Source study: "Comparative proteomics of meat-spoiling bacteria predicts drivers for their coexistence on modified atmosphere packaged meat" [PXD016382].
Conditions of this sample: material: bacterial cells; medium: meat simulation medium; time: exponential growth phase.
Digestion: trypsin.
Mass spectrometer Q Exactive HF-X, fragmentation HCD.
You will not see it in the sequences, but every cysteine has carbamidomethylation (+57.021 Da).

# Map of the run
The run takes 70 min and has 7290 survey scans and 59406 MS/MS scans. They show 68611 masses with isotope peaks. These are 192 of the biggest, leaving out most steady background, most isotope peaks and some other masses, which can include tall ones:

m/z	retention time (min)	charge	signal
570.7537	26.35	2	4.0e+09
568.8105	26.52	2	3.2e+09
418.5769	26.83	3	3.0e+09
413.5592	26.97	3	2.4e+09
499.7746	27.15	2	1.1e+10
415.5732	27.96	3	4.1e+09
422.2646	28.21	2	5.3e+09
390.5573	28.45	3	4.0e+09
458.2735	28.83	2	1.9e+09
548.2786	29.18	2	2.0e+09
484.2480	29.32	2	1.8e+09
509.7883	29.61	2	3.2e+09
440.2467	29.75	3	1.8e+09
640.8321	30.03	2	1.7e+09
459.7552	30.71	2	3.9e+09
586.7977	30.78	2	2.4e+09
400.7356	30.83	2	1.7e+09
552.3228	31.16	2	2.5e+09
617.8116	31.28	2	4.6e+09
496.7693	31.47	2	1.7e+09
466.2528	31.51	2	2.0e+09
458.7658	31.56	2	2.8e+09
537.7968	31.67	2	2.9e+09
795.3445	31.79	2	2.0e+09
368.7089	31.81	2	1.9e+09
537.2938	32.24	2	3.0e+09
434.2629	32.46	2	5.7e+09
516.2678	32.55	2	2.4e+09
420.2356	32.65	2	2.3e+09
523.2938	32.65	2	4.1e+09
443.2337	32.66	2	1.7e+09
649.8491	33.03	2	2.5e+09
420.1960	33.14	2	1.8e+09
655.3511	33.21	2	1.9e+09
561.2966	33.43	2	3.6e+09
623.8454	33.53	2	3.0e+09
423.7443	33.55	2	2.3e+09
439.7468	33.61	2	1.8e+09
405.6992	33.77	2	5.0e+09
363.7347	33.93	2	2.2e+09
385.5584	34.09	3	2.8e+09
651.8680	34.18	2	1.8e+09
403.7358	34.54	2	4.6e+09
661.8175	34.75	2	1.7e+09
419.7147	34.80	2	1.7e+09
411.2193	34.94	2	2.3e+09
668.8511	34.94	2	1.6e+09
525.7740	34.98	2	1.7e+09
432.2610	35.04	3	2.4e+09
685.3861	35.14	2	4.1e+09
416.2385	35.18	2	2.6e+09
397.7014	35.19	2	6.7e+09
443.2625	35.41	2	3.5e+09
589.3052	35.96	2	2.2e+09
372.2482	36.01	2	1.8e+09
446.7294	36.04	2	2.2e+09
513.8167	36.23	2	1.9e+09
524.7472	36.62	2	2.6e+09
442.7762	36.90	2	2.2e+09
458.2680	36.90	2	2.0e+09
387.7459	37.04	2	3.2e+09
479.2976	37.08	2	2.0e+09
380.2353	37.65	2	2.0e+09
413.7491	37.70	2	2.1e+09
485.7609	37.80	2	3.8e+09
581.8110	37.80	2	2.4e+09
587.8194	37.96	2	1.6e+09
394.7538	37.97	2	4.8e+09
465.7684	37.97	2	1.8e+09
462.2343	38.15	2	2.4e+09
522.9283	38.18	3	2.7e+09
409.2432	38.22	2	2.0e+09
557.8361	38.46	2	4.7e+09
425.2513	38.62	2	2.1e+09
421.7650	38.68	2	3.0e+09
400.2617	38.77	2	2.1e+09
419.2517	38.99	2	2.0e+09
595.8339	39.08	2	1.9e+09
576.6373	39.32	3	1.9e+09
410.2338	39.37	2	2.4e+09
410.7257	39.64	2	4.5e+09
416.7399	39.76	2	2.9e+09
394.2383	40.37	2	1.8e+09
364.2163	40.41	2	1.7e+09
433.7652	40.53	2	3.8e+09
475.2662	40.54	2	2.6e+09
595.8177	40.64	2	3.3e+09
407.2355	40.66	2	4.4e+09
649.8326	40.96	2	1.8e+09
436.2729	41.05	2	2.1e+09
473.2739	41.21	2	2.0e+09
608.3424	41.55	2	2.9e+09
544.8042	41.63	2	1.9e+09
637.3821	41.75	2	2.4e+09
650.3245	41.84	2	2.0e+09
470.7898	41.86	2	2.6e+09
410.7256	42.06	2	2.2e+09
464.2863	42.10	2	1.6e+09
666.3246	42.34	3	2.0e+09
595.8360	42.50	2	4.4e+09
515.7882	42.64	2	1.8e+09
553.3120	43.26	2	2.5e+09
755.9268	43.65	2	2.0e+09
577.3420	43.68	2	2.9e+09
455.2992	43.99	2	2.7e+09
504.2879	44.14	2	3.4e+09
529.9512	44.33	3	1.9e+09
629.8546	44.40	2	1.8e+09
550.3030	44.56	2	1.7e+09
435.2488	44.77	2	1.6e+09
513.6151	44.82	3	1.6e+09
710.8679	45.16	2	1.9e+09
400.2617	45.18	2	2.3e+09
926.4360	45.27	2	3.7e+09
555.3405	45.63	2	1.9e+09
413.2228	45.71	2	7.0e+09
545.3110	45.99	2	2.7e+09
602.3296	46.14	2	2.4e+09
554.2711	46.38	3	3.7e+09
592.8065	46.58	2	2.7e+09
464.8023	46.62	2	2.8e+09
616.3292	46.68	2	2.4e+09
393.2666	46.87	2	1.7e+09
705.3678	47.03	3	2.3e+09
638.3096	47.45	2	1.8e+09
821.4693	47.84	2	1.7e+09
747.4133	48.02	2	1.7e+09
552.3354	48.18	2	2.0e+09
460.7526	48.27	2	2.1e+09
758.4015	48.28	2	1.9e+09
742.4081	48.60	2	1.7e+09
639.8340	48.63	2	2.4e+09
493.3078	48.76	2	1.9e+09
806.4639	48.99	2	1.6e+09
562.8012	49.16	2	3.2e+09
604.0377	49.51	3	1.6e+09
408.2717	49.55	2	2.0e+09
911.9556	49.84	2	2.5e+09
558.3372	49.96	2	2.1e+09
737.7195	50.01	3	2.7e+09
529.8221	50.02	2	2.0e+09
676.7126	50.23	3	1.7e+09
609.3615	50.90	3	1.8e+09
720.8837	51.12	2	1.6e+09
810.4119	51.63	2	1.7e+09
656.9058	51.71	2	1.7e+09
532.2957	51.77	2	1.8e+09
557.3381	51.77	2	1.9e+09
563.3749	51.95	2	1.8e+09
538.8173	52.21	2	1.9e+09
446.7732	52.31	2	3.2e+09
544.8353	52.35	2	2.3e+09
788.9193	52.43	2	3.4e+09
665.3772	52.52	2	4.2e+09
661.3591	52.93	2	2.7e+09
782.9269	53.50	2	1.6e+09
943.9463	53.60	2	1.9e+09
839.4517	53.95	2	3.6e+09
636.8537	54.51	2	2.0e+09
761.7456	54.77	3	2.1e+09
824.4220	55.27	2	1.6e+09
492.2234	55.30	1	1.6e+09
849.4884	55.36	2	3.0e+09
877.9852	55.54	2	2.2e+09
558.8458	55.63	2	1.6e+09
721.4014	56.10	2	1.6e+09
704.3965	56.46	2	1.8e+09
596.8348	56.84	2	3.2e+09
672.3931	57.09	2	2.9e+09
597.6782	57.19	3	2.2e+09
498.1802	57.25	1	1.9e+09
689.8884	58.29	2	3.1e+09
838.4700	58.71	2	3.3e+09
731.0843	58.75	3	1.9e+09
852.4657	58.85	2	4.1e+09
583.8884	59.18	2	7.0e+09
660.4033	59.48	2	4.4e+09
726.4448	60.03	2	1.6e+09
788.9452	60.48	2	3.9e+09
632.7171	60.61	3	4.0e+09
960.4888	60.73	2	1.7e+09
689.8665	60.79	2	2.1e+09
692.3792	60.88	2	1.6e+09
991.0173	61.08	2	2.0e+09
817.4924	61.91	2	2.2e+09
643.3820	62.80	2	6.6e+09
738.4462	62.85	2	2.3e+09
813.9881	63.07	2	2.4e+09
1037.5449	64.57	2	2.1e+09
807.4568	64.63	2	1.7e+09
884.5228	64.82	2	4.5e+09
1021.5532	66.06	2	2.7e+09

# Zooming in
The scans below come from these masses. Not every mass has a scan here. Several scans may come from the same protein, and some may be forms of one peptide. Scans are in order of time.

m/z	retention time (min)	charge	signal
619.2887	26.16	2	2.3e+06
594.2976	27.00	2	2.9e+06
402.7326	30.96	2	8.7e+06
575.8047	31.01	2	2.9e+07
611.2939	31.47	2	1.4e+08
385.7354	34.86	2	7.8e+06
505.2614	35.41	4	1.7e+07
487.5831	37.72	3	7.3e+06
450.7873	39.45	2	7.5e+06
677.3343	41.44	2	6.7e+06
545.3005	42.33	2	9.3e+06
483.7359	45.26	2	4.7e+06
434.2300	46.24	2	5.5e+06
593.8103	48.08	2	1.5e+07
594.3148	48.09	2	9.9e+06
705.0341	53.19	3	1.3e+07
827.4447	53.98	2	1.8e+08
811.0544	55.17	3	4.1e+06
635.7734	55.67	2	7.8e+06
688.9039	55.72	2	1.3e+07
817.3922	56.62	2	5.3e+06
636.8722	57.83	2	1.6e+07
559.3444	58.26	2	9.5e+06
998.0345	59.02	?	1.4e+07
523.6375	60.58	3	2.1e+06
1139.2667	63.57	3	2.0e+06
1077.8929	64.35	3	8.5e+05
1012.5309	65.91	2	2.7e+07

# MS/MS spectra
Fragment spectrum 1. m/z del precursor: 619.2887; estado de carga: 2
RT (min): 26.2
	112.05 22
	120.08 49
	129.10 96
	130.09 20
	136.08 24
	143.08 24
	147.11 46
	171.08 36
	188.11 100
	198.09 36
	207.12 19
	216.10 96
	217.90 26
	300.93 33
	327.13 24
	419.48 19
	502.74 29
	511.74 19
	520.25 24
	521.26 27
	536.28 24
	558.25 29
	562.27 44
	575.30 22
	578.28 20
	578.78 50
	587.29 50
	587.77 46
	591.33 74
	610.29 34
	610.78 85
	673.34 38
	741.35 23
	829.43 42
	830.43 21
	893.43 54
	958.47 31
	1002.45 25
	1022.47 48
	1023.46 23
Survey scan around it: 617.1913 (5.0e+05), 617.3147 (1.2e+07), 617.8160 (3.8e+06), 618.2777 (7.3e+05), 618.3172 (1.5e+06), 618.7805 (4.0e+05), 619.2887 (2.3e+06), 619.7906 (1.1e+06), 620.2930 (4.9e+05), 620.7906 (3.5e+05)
Candidate: NTEGYHELM[Oxidation]K [almost certain]
Source protein: DNA polymerase III subunit alpha (CNY62_08770, A0A1D2LZ02)
Peak assignments: y1-H2O = 129.10 | y1-NH3 = 130.09 | imm(Y) = 136.08 | y1 = 147.11 | a2 = 188.11 | b2-H2O = 198.09 | b2 = 216.10 | b3-H2O = 327.13 | y8-H2O++ = 502.74 | y8++ = 511.74 | y4 = 536.28 | y9++ = 562.27 | precursor-CH4SO++ = 587.29 | precursor-H2O++ = 610.29 | precursor-NH3++ = 610.78 | y5 = 673.34 | y7-CH4SO = 829.43 | y7 = 893.43 | y8-CH4SO = 958.47 | y8 = 1022.47

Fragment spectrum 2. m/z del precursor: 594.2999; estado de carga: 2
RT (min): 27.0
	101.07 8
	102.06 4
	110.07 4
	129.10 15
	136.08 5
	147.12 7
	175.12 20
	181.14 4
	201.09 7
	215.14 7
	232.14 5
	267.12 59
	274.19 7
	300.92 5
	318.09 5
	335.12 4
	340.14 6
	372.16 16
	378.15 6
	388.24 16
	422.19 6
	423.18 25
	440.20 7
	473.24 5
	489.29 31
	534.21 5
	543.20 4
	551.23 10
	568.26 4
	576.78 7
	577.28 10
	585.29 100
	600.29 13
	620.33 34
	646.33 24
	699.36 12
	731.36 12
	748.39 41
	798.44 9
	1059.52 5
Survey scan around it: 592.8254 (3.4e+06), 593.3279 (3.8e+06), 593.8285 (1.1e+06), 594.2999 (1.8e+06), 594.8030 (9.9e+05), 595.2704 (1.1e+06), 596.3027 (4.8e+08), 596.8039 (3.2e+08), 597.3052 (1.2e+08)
Candidate: EIM[Oxidation]VVSNHSR [highly likely]
Source protein: Mechanosensitive ion channel family protein (mscT, A0A291BZ52)
Peak assignments: a1 = 102.06 | imm(H) = 110.07 | y1 = 175.12 | a2 = 215.14 | b3-H2O = 372.16 | y8++ = 473.24 | y5 = 600.29 | y6 = 699.36 | y7 = 798.44

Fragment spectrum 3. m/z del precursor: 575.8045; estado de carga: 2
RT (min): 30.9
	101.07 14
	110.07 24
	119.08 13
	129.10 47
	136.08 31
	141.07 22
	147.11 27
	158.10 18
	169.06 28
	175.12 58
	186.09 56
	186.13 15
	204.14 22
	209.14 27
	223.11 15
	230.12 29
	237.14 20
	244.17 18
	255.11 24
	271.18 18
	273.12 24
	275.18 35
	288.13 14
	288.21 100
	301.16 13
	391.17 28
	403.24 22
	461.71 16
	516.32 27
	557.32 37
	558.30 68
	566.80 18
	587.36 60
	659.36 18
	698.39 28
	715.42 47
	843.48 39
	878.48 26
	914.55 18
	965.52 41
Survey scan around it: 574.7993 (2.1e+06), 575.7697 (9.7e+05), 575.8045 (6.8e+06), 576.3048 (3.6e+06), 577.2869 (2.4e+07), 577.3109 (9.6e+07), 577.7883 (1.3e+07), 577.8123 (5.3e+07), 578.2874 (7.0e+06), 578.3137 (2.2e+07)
Candidate: ANSYQALQAGK [almost certain]
Source protein: Heptaprenyl diphosphate synthase (CNY62_09825, A0A291BZL3)
Peak assignments: imm(Q) = 101.07 | y1-H2O = 129.10 | imm(Y) = 136.08 | y1 = 147.11 | a2 = 158.10 | b2-NH3 = 169.06 | b2 = 186.09 | y2-H2O = 186.13 | y2 = 204.14 | b3-H2O = 255.11 | b3 = 273.12 | y3 = 275.18 | y4 = 403.24 | y5 = 516.32 | precursor-H2O++ = 566.80 | y6 = 587.36 | y7-NH3 = 698.39 | y7 = 715.42 | y8 = 878.48 | y9 = 965.52

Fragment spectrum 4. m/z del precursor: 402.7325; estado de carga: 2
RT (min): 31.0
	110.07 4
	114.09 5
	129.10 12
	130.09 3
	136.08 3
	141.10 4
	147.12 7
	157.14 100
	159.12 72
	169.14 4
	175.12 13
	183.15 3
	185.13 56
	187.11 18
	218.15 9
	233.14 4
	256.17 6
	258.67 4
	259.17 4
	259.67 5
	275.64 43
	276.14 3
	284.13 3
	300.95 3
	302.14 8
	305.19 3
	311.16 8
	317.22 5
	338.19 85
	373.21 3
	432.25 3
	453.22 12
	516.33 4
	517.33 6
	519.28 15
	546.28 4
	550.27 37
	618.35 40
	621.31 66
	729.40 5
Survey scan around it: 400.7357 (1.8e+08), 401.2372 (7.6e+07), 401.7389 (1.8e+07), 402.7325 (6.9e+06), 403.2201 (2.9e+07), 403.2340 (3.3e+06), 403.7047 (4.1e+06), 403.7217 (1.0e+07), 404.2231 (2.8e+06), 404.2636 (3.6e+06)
Candidate: SVVSDVAK [almost certain]
Source protein: Purine nucleoside phosphorylase (pupG, A0A1D2L396)
Peak assignments: y1-H2O = 129.10 | y1-NH3 = 130.09 | y1 = 147.12 | a2 = 159.12 | b2 = 187.11 | y2 = 218.15 | int(VSD-H2O) = 284.13 | int(VSD) = 302.14 | y3 = 317.22 | b4 = 373.21 | y4 = 432.25 | y5 = 519.28 | y6 = 618.35

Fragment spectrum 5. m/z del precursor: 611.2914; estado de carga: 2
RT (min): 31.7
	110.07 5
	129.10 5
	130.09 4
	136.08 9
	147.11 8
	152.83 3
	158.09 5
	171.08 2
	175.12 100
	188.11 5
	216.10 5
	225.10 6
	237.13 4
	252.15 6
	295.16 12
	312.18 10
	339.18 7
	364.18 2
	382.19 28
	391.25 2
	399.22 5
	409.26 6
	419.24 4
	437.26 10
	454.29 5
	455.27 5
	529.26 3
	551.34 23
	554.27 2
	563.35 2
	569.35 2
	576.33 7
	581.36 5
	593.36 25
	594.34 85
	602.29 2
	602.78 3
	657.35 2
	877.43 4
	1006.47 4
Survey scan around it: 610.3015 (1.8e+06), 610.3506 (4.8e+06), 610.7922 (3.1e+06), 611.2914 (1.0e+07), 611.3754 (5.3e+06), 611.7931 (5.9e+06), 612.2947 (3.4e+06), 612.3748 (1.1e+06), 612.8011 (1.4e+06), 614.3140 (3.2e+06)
Compared with scan 1, the neutral mass is about 15.99 Da lighter. The peaks in common include scan 1's b2 and y1. Moved by the same mass, divided by the ion's charge: that scan's y5 to 657.35, y7 to 877.43, y8 to 1006.47, y9++ to 554.27.
Candidate: NTEGYHELMK [highly likely]
Source protein: DNA polymerase III subunit alpha (CNY62_08770, A0A1D2LZ02)
Peak assignments: imm(H) = 110.07 | y1-H2O = 129.10 | y1-NH3 = 130.09 | imm(Y) = 136.08 | y1 = 147.11 | a2 = 188.11 | b2 = 216.10 | y9++ = 554.27 | precursor-H2O++ = 602.29 | precursor-NH3++ = 602.78 | y5 = 657.35 | y7 = 877.43 | y8 = 1006.47

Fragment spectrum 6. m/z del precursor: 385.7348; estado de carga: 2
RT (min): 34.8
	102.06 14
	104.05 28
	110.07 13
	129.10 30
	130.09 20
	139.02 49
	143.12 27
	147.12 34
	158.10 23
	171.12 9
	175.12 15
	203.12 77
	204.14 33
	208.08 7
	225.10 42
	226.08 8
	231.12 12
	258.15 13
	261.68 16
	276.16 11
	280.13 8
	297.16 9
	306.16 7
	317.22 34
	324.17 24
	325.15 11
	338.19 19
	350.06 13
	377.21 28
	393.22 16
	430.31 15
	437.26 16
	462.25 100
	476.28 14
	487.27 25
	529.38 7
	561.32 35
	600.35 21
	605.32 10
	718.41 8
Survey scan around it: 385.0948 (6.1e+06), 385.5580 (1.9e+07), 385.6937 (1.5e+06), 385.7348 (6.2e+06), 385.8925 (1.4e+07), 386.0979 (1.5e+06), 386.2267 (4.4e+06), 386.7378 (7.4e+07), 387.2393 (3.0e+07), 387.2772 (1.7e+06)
Candidate: GILTGPGR [less likely]
Source protein: DNA polymerase III subunit alpha (CNY62_08770, A0A1D2LZ02), if the peptide is right
Peak assignments: a2 = 143.12 | b2 = 171.12 | y1 = 175.12 | y5 = 487.27 | y6 = 600.35

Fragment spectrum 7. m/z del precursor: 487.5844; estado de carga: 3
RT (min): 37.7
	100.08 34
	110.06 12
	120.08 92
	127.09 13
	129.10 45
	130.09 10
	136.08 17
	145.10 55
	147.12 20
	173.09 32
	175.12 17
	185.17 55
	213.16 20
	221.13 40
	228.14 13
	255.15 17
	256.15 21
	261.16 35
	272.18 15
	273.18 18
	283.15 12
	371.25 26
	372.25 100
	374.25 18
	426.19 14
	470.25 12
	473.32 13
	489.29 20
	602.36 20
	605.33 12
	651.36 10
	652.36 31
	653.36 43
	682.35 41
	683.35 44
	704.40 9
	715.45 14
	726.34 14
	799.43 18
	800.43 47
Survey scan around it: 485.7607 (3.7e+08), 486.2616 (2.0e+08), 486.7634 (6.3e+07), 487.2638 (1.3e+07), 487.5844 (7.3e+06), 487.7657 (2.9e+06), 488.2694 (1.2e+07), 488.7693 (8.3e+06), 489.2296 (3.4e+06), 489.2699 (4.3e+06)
Candidate: LNDNYHVTLTDR [highly likely]
Source protein: DNA polymerase III subunit alpha (CNY62_08770, A0A1D2LZ02)
Peak assignments: imm(Y) = 136.08 | y1 = 175.12 | b2 = 228.14 | y5 = 605.33 | y6 = 704.40

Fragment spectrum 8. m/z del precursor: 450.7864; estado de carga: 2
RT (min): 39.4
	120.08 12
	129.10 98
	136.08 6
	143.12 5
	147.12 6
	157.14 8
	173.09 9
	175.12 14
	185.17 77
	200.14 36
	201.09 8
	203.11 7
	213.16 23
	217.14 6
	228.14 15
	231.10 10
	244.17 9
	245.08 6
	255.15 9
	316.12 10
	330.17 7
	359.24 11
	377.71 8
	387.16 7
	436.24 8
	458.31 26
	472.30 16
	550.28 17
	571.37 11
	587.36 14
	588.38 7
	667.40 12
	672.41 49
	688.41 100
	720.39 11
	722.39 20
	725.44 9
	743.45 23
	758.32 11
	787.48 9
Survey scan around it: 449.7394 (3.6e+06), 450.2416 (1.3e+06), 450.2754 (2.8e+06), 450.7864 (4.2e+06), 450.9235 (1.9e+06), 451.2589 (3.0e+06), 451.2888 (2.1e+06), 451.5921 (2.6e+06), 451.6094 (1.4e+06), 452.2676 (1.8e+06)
Candidate: LVTEVIAR [almost certain]
Source protein: Purine nucleoside phosphorylase (pupG, A0A1D2L396)
Peak assignments: y1 = 175.12 | a2 = 185.17 | b2 = 213.16 | int(VTE) = 330.17 | y3 = 359.24 | y4 = 458.31 | y5 = 587.36 | y6 = 688.41 | y7 = 787.48

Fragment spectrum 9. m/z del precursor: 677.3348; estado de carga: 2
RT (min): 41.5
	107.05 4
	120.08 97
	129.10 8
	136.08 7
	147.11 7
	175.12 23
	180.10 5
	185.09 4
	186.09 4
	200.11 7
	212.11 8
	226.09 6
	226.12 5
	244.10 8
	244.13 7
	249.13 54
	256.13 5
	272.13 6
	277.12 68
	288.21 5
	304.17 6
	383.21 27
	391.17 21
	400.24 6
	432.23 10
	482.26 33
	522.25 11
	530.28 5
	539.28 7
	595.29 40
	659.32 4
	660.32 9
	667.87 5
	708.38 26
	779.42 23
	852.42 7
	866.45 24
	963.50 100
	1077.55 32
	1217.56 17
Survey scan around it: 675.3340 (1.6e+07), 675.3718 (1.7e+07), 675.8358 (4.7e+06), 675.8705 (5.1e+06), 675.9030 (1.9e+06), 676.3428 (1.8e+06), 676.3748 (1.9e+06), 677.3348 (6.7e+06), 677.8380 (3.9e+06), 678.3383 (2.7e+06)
Candidate: FENPSAIYQER [almost certain]
Source protein: DNA polymerase III subunit alpha (CNY62_08770, A0A1D2LZ02)
Peak assignments: imm(F) = 120.08 | imm(Y) = 136.08 | y1 = 175.12 | int(PS) = 185.09 | int(NP) = 212.11 | int(EN-H2O) = 226.09 | int(EN) = 244.10 | a2 = 249.13 | int(PSA) = 256.13 | b2 = 277.12 | y2 = 304.17 | b3 = 391.17 | y3 = 432.23 | y8++ = 482.26 | y9-H2O++ = 530.28 | y9++ = 539.28 | y4 = 595.29 | y5 = 708.38 | y6 = 779.42 | y7 = 866.45 | y8 = 963.50 | y9 = 1077.55

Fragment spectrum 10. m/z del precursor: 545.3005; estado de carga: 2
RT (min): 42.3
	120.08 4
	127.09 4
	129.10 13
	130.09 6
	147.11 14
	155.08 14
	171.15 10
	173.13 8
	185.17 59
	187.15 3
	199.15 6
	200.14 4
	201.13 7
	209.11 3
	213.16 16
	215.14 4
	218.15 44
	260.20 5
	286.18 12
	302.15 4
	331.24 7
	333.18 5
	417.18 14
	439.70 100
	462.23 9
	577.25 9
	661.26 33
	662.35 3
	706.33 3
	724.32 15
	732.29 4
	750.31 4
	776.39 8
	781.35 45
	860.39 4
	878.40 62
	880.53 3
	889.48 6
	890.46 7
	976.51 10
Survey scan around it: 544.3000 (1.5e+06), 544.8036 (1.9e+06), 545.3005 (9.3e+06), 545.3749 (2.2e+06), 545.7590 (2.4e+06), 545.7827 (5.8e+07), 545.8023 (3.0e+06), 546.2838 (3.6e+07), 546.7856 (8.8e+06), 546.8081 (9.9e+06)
Candidate: ISLNDADTLK [highly likely]
Source protein: DNA polymerase III subunit alpha (CNY62_08770, A0A1D2LZ02)
Peak assignments: y1-H2O = 129.10 | y1-NH3 = 130.09 | y1 = 147.11 | a2 = 173.13 | b2 = 201.13 | y2 = 260.20 | y6 = 662.35 | y7 = 776.39 | y8 = 889.48 | y9 = 976.51

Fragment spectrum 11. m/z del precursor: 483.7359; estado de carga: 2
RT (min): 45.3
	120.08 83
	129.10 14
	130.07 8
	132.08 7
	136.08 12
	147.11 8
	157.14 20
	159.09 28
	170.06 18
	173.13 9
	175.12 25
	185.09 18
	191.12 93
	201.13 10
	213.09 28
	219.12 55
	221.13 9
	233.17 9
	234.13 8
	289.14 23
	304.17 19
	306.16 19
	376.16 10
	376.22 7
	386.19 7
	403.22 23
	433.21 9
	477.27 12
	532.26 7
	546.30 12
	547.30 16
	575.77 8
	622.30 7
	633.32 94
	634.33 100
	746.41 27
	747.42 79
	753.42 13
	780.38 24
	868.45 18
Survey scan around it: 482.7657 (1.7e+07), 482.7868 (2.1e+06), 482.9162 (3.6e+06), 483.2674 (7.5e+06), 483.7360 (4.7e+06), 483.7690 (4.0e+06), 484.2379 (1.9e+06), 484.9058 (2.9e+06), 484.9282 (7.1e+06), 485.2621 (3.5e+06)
Candidate: WFTEPMR [almost certain]
Source protein: DNA polymerase III subunit alpha (CNY62_08770, A0A1D2LZ02)
Peak assignments: imm(F) = 120.08 | imm(W) = 159.09 | y1 = 175.12 | y2-NH3 = 289.14 | y2 = 306.16 | y3-NH3 = 386.19 | y3 = 403.22 | y4 = 532.26 | y6 = 780.38

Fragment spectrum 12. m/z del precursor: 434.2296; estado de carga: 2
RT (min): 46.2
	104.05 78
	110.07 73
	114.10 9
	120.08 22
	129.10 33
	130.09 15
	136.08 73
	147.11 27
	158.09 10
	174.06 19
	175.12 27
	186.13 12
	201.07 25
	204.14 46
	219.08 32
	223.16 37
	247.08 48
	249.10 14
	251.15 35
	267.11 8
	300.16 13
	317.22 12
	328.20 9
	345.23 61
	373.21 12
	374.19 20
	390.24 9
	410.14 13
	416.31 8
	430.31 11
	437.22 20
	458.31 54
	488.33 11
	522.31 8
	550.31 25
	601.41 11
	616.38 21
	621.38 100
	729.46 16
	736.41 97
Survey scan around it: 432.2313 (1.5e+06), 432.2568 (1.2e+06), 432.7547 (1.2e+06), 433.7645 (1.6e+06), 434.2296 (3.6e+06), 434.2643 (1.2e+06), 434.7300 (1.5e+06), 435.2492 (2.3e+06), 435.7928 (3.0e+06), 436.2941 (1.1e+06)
Candidate: MDYLGLR [almost certain]
Source protein: DNA polymerase III subunit alpha (CNY62_08770, A0A1D2LZ02)
Peak assignments: imm(M) = 104.05 | imm(Y) = 136.08 | y1-NH3 = 158.09 | y1 = 175.12 | a2 = 219.08 | b2 = 247.08 | y3-NH3 = 328.20 | y3 = 345.23 | b3 = 410.14 | y4 = 458.31 | y5 = 621.38 | y6 = 736.41

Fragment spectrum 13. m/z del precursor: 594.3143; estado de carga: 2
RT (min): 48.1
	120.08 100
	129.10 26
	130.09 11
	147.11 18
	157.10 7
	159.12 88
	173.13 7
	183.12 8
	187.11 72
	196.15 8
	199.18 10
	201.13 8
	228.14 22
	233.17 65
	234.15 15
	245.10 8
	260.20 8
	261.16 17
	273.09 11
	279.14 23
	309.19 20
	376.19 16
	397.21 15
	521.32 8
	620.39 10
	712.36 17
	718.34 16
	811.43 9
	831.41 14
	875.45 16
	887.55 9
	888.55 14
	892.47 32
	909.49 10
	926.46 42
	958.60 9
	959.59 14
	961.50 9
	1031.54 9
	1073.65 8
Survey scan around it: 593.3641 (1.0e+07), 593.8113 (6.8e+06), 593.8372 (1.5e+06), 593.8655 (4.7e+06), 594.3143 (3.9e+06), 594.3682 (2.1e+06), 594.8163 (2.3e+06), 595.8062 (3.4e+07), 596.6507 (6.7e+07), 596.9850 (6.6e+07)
Candidate: FLDVSEVYSK picked at isotope +1 [almost certain]
Source protein: Purine nucleoside phosphorylase (pupG, A0A1D2L396)
Peak assignments: imm(F) = 120.08 | y1-H2O = 129.10 | y1-NH3 = 130.09 | y1 = 147.11 | a2 = 233.17 | y2 = 234.15 | b2 = 261.16 | b3 = 376.19 | y3 = 397.21 | y6 = 712.36 | y7 = 811.43 | y8 = 926.46

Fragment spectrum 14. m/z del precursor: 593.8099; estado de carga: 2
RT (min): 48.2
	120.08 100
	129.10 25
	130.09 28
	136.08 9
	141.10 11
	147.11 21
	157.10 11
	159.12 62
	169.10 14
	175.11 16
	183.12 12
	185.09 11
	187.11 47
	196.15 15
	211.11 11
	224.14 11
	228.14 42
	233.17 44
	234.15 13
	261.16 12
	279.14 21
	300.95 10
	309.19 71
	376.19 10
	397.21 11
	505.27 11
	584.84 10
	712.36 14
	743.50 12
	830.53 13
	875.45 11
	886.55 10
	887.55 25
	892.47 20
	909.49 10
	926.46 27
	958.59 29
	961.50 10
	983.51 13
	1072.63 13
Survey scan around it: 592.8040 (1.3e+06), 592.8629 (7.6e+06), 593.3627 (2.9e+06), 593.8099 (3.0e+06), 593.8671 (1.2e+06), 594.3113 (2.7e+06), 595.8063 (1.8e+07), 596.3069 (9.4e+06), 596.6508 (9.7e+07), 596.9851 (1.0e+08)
Candidate: FLDVSEVYSK [almost certain]
Source protein: Purine nucleoside phosphorylase (pupG, A0A1D2L396)
Peak assignments: imm(F) = 120.08 | y1-H2O = 129.10 | y1-NH3 = 130.09 | imm(Y) = 136.08 | y1 = 147.11 | a2 = 233.17 | y2 = 234.15 | b2 = 261.16 | b3 = 376.19 | y3 = 397.21 | y6 = 712.36 | y8 = 926.46

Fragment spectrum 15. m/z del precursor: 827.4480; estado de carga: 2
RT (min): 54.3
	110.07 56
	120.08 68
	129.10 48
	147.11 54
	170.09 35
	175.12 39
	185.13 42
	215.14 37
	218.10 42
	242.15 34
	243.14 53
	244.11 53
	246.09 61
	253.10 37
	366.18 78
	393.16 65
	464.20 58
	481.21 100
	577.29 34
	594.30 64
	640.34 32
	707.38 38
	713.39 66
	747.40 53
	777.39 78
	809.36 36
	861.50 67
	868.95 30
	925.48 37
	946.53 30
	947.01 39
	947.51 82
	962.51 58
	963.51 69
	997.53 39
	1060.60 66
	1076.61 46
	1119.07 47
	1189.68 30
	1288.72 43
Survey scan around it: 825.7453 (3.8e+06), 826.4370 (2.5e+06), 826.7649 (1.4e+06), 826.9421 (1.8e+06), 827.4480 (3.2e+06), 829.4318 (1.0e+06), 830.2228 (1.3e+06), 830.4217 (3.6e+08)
Candidate: DIHDILTVGDEVTVK [almost certain]
Source protein: Putative RNA degradation protein (BTBSAS_60010, A0A1D2JZ21)
Peak assignments: imm(H) = 110.07 | y1-H2O = 129.10 | y1 = 147.11 | b3 = 366.18 | b4 = 481.21 | b5 = 594.30 | b6 = 707.38 | y13++ = 713.39 | y7 = 747.40 | y9 = 947.51 | y10 = 1060.60 | y12 = 1288.72

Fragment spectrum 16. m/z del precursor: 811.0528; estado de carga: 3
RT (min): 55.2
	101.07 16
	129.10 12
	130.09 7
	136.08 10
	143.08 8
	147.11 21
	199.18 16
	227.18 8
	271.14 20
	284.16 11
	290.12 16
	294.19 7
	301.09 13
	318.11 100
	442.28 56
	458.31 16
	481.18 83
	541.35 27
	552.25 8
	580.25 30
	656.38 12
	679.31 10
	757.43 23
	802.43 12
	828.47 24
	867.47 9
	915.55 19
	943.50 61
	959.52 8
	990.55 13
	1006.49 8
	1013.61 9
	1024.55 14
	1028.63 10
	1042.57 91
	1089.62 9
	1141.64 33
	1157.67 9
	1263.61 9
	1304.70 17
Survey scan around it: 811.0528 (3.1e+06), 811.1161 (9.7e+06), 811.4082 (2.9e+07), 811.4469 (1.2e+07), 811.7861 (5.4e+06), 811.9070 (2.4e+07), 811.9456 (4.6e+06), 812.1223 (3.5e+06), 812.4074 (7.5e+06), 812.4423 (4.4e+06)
Candidate: none found

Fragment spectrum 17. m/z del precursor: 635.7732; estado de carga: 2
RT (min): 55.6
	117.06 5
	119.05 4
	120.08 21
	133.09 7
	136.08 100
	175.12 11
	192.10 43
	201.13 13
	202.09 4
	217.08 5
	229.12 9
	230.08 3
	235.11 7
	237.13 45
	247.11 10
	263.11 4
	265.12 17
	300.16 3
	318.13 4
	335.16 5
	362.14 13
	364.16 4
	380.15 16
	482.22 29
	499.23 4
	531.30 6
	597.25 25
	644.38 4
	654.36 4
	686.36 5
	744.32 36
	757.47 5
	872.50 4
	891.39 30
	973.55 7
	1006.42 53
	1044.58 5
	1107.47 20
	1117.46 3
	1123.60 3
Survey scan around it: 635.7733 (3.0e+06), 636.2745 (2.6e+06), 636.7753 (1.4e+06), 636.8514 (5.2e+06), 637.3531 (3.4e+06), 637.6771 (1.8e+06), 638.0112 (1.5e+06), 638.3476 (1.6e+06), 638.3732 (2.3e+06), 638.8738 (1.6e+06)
Candidate: YTDFFDFCR [almost certain]
Source protein: DNA polymerase III subunit alpha (CNY62_08770, A0A1D2LZ02)
Peak assignments: imm(F) = 120.08 | imm(Y) = 136.08 | y1 = 175.12 | int(TD) = 217.08 | int(DF-CO) = 235.11 | a2 = 237.13 | b2-H2O = 247.11 | int(DF) = 263.11 | b2 = 265.12 | y2-NH3 = 318.13 | y2 = 335.16 | b3-H2O = 362.14 | y5-NH3++ = 364.16 | b3 = 380.15 | y3 = 482.22 | y4 = 597.25 | y5 = 744.32 | y6 = 891.39 | y7 = 1006.42 | y8 = 1107.47

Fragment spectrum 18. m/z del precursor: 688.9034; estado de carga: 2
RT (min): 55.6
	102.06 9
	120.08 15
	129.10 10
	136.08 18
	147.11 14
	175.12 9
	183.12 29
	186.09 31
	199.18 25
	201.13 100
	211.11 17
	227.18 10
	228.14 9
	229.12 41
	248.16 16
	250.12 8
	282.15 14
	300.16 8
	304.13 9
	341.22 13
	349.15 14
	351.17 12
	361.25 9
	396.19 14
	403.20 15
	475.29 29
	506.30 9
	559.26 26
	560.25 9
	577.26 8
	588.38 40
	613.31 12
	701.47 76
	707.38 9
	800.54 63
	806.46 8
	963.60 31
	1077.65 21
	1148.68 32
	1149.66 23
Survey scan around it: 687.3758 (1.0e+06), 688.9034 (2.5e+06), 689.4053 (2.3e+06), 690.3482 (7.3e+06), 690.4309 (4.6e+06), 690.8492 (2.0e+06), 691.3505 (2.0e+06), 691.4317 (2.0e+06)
Candidate: EVANYVILNLTK [almost certain]
Source protein: RNA-binding protein (CNY62_02150, A0A1D2L7J5)
Peak assignments: a1 = 102.06 | y1-H2O = 129.10 | imm(Y) = 136.08 | y1 = 147.11 | int(AN) = 186.09 | int(IL-CO) = 199.18 | a2 = 201.13 | b2-H2O = 211.11 | int(IL) = 227.18 | int(LN) = 228.14 | b2 = 229.12 | y2 = 248.16 | b3-H2O = 282.15 | b3 = 300.16 | int(ILN) = 341.22 | int(ANY) = 349.15 | y3 = 361.25 | b4-H2O = 396.19 | y4 = 475.29 | b5-H2O = 559.26 | b5-NH3 = 560.25 | y5 = 588.38 | y6 = 701.47 | y7 = 800.54 | y8 = 963.60 | y9 = 1077.65 | y10 = 1148.68

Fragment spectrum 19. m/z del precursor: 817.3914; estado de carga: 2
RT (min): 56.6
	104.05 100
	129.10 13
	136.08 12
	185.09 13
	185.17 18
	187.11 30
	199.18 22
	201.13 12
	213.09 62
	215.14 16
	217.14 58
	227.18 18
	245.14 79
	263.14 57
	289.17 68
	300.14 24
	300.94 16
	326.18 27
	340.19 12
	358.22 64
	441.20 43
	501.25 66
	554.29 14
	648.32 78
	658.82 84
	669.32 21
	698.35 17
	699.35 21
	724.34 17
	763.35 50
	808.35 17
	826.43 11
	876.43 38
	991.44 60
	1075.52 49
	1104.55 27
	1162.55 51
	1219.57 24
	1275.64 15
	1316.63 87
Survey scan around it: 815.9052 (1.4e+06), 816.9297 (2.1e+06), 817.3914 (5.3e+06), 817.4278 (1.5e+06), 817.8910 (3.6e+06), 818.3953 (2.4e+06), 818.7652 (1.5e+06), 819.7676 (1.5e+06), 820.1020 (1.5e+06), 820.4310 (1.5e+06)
Candidate: VSMPDIDLDFPDNR [almost certain]
Source protein: DNA polymerase III subunit alpha (CNY62_08770, A0A1D2LZ02)
Peak assignments: imm(M) = 104.05 | int(PD-CO) = 185.09 | b2 = 187.11 | int(PD) = 213.09 | y2 = 289.17 | b3-H2O = 300.14 | int(PDI) = 326.18 | int(PDID) = 441.20 | y4 = 501.25 | int(PDIDL) = 554.29 | y5 = 648.32 | y11++ = 658.82 | int(PDIDLD) = 669.32 | y12++ = 724.34 | y6 = 763.35 | y7 = 876.43 | y9 = 1104.55 | y10 = 1219.57 | y11 = 1316.63

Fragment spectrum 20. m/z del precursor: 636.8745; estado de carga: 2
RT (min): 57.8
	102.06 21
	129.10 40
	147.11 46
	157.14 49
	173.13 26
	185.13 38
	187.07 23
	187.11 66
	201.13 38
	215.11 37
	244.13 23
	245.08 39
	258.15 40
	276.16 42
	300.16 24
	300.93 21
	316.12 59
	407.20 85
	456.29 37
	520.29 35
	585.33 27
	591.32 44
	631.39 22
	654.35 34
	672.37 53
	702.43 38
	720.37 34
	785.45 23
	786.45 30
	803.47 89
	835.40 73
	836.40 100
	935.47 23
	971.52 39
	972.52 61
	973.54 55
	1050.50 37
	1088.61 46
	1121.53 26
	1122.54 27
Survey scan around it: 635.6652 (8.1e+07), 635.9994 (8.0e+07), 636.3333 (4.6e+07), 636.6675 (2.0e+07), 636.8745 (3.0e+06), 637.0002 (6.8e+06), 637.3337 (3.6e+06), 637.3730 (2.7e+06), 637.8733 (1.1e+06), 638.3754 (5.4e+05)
Candidate: LADGLTALLTER [highly likely]
Source protein: DNA polymerase III subunit alpha (CNY62_08770, A0A1D2LZ02)
Peak assignments: imm(E) = 102.06 | a2 = 157.14 | b2 = 185.13 | b3 = 300.16 | y5 = 631.39 | y7 = 803.47 | y10 = 1088.61
Further peaks fit a co-eluting peptide: DKLVESIADVDEAIMEK, 3+, precursor 635.67. Ions: y1 = 147.11 | b2 = 244.13 | y2 = 276.16 | y3 = 407.20 | b4 = 456.29 | y4 = 520.29 | b5 = 585.33 | y5 = 591.32 | b6 = 672.37 | y6 = 720.37 | b7 = 785.45 | y7 = 835.40 | b9 = 971.52

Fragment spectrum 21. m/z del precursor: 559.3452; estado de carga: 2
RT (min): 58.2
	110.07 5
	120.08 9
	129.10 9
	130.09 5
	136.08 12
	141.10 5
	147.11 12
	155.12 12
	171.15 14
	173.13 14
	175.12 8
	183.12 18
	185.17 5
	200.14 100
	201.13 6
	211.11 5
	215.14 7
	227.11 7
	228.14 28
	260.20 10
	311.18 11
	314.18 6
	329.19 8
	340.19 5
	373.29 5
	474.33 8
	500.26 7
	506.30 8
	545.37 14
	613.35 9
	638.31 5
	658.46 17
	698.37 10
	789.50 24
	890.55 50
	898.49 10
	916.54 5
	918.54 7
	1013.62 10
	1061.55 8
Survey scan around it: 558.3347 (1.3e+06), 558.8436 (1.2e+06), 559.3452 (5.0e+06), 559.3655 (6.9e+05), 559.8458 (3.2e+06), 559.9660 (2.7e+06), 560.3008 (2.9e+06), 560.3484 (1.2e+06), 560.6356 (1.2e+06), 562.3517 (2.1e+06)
Candidate: NLTMLATIIK [almost certain]
Source protein: DNA polymerase III subunit alpha (CNY62_08770, A0A1D2LZ02)
Peak assignments: y1-H2O = 129.10 | y1-NH3 = 130.09 | y1 = 147.11 | a2 = 200.14 | b2-NH3 = 211.11 | int(LT) = 215.14 | b2 = 228.14 | y2 = 260.20 | b3-H2O = 311.18 | b3 = 329.19 | y3 = 373.29 | y4 = 474.33 | y5 = 545.37 | y6 = 658.46 | y7 = 789.50 | y8 = 890.55

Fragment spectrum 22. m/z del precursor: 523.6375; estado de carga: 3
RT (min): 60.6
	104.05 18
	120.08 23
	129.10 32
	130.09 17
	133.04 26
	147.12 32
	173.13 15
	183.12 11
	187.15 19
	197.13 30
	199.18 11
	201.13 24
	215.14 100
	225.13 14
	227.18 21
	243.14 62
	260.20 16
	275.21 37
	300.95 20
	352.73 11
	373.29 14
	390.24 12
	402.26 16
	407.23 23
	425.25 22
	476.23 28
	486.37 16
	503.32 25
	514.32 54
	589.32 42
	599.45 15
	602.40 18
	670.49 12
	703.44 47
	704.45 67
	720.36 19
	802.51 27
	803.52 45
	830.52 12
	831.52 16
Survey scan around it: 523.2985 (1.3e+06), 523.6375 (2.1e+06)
Candidate: ELNHIMCALLLIK picked at isotope +1 [almost certain]
Source protein: Heptaprenyl diphosphate synthase (CNY62_09825, A0A291BZL3)
Peak assignments: imm(M) = 104.05 | y1-H2O = 129.10 | y1-NH3 = 130.09 | imm(C(cam)) = 133.04 | y1 = 147.12 | y3++ = 187.15 | int(LL-CO) = 199.18 | a2 = 215.14 | b2-H2O = 225.13 | int(LL) = 227.18 | b2 = 243.14 | y2 = 260.20 | y3 = 373.29 | b4-H2O = 476.23 | y4 = 486.37 | b5-H2O = 589.32 | y5 = 599.45 | y6 = 670.49 | b6-H2O = 720.36 | y7 = 830.52 | y7 isotope = 831.52

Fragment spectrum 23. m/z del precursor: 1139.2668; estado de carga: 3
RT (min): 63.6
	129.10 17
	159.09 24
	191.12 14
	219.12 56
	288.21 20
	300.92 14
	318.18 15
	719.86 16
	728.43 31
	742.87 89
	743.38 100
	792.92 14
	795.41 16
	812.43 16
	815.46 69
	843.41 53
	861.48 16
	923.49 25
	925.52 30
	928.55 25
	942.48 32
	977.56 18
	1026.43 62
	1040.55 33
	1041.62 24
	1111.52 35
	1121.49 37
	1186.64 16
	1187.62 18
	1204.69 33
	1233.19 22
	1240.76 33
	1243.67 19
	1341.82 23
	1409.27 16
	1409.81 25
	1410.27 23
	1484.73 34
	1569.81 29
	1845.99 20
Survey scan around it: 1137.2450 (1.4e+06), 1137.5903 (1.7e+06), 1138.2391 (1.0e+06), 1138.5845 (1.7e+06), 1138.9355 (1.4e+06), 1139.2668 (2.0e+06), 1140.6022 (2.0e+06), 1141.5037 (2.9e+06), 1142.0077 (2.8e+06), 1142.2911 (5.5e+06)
Candidate: AIRDNEIIDWETLPTEGEQYLISPIELEK picked at isotope +1 [highly likely]
Source protein: DNA polymerase III subunit alpha (CNY62_08770, A0A1D2LZ02)
Peak assignments: y1-H2O = 129.10 | imm(W) = 159.09 | b12-H2O++ = 719.86 | y6 = 728.43 | b7-NH3 = 795.41 | b7 = 812.43 | y7 = 815.46 | y16++ = 923.49 | b8 = 925.52 | y8 = 928.55 | b9 = 1040.55 | y9 = 1041.62 | y10 = 1204.69 | b13 = 1569.81 | y16 = 1845.99

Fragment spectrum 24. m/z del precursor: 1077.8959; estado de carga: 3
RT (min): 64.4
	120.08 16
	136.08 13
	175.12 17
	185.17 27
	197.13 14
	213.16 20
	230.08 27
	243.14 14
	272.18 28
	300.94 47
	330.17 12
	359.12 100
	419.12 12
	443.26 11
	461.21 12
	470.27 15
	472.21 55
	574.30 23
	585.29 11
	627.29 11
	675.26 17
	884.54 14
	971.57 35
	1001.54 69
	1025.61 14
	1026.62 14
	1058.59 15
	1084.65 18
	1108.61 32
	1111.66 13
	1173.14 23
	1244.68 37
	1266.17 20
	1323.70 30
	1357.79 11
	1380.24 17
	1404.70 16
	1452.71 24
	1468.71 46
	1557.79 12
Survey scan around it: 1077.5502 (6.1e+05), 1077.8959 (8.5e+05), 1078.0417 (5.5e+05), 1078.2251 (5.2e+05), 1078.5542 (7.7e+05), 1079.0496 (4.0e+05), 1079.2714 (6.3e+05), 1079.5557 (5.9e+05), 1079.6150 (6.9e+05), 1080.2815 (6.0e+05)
Candidate: DNEIIDWETLPTEGEQYLISPIELEKR picked at isotope +1 [highly likely]
Source protein: DNA polymerase III subunit alpha (CNY62_08770, A0A1D2LZ02)
Peak assignments: imm(Y) = 136.08 | y1 = 175.12 | b2 = 230.08 | int(EI) = 243.14 | b3 = 359.12 | int(NEII) = 470.27 | b4 = 472.21 | b5 = 585.29 | y7 = 884.54 | y8 = 971.57 | y17++ = 1001.54 | y9 = 1084.65 | y19++ = 1108.61 | y20++ = 1173.14 | y21++ = 1266.17 | y22++ = 1323.70 | y23++ = 1380.24

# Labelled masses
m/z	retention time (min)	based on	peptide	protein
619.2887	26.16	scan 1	NTEGYHELM[Oxidation]K	DNA polymerase III subunit alpha (A0A1D2LZ02)
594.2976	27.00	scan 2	EIM[Oxidation]VVSNHSR	mscT
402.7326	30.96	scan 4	SVVSDVAK	pupG
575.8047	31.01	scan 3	ANSYQALQAGK	Heptaprenyl diphosphate synthase (A0A291BZL3)
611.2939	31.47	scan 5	NTEGYHELMK	DNA polymerase III subunit alpha (A0A1D2LZ02)
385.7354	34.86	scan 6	GILTGPGR (only a guess)	DNA polymerase III subunit alpha (A0A1D2LZ02), if the peptide is right
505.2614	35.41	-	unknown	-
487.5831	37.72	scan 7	LNDNYHVTLTDR	DNA polymerase III subunit alpha (A0A1D2LZ02)
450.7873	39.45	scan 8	LVTEVIAR	pupG
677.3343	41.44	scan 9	FENPSAIYQER	DNA polymerase III subunit alpha (A0A1D2LZ02)
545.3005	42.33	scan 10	ISLNDADTLK	DNA polymerase III subunit alpha (A0A1D2LZ02)
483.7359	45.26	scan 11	WFTEPMR	DNA polymerase III subunit alpha (A0A1D2LZ02)
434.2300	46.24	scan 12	MDYLGLR	DNA polymerase III subunit alpha (A0A1D2LZ02)
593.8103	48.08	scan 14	FLDVSEVYSK	pupG
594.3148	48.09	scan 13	FLDVSEVYSK picked at isotope +1	pupG
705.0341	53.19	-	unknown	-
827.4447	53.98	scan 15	DIHDILTVGDEVTVK	Putative RNA degradation protein (A0A1D2JZ21)
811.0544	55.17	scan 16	unknown	-
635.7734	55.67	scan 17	YTDFFDFCR	DNA polymerase III subunit alpha (A0A1D2LZ02)
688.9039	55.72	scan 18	EVANYVILNLTK	RNA-binding protein (A0A1D2L7J5)
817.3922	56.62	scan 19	VSMPDIDLDFPDNR	DNA polymerase III subunit alpha (A0A1D2LZ02)
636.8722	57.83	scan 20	LADGLTALLTER	DNA polymerase III subunit alpha (A0A1D2LZ02)
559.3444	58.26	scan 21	NLTMLATIIK	DNA polymerase III subunit alpha (A0A1D2LZ02)
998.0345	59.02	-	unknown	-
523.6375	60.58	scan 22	ELNHIMCALLLIK picked at isotope +1	Heptaprenyl diphosphate synthase (A0A291BZL3)
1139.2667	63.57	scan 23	AIRDNEIIDWETLPTEGEQYLISPIELEK picked at isotope +1	DNA polymerase III subunit alpha (A0A1D2LZ02)
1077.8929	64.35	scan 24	DNEIIDWETLPTEGEQYLISPIELEKR picked at isotope +1	DNA polymerase III subunit alpha (A0A1D2LZ02)
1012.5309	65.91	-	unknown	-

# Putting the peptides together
- Scans 1, 5, 7, 9, 10, 11, 12, 17, 19, 20, 21, 23 and 24: 12 peptides of DNA polymerase III subunit alpha (CNY62_08770, A0A1D2LZ02). These scans cover residues 88-97, 195-231, 282-292, 365-378, 521-537, 551-560, 813-821 and 1070-1093 of its 1098 residues. Scan 6 may belong here too.
- Scans 3 and 22: 2 peptides of Heptaprenyl diphosphate synthase (CNY62_09825, A0A291BZL3). These scans cover residues 61-73 and 138-148 of its 249 residues.
- Scans 4, 8, 13 and 14: 3 peptides of Purine nucleoside phosphorylase (pupG, A0A1D2L396). These scans cover residues 153-162, 166-173 and 264-271 of its 272 residues.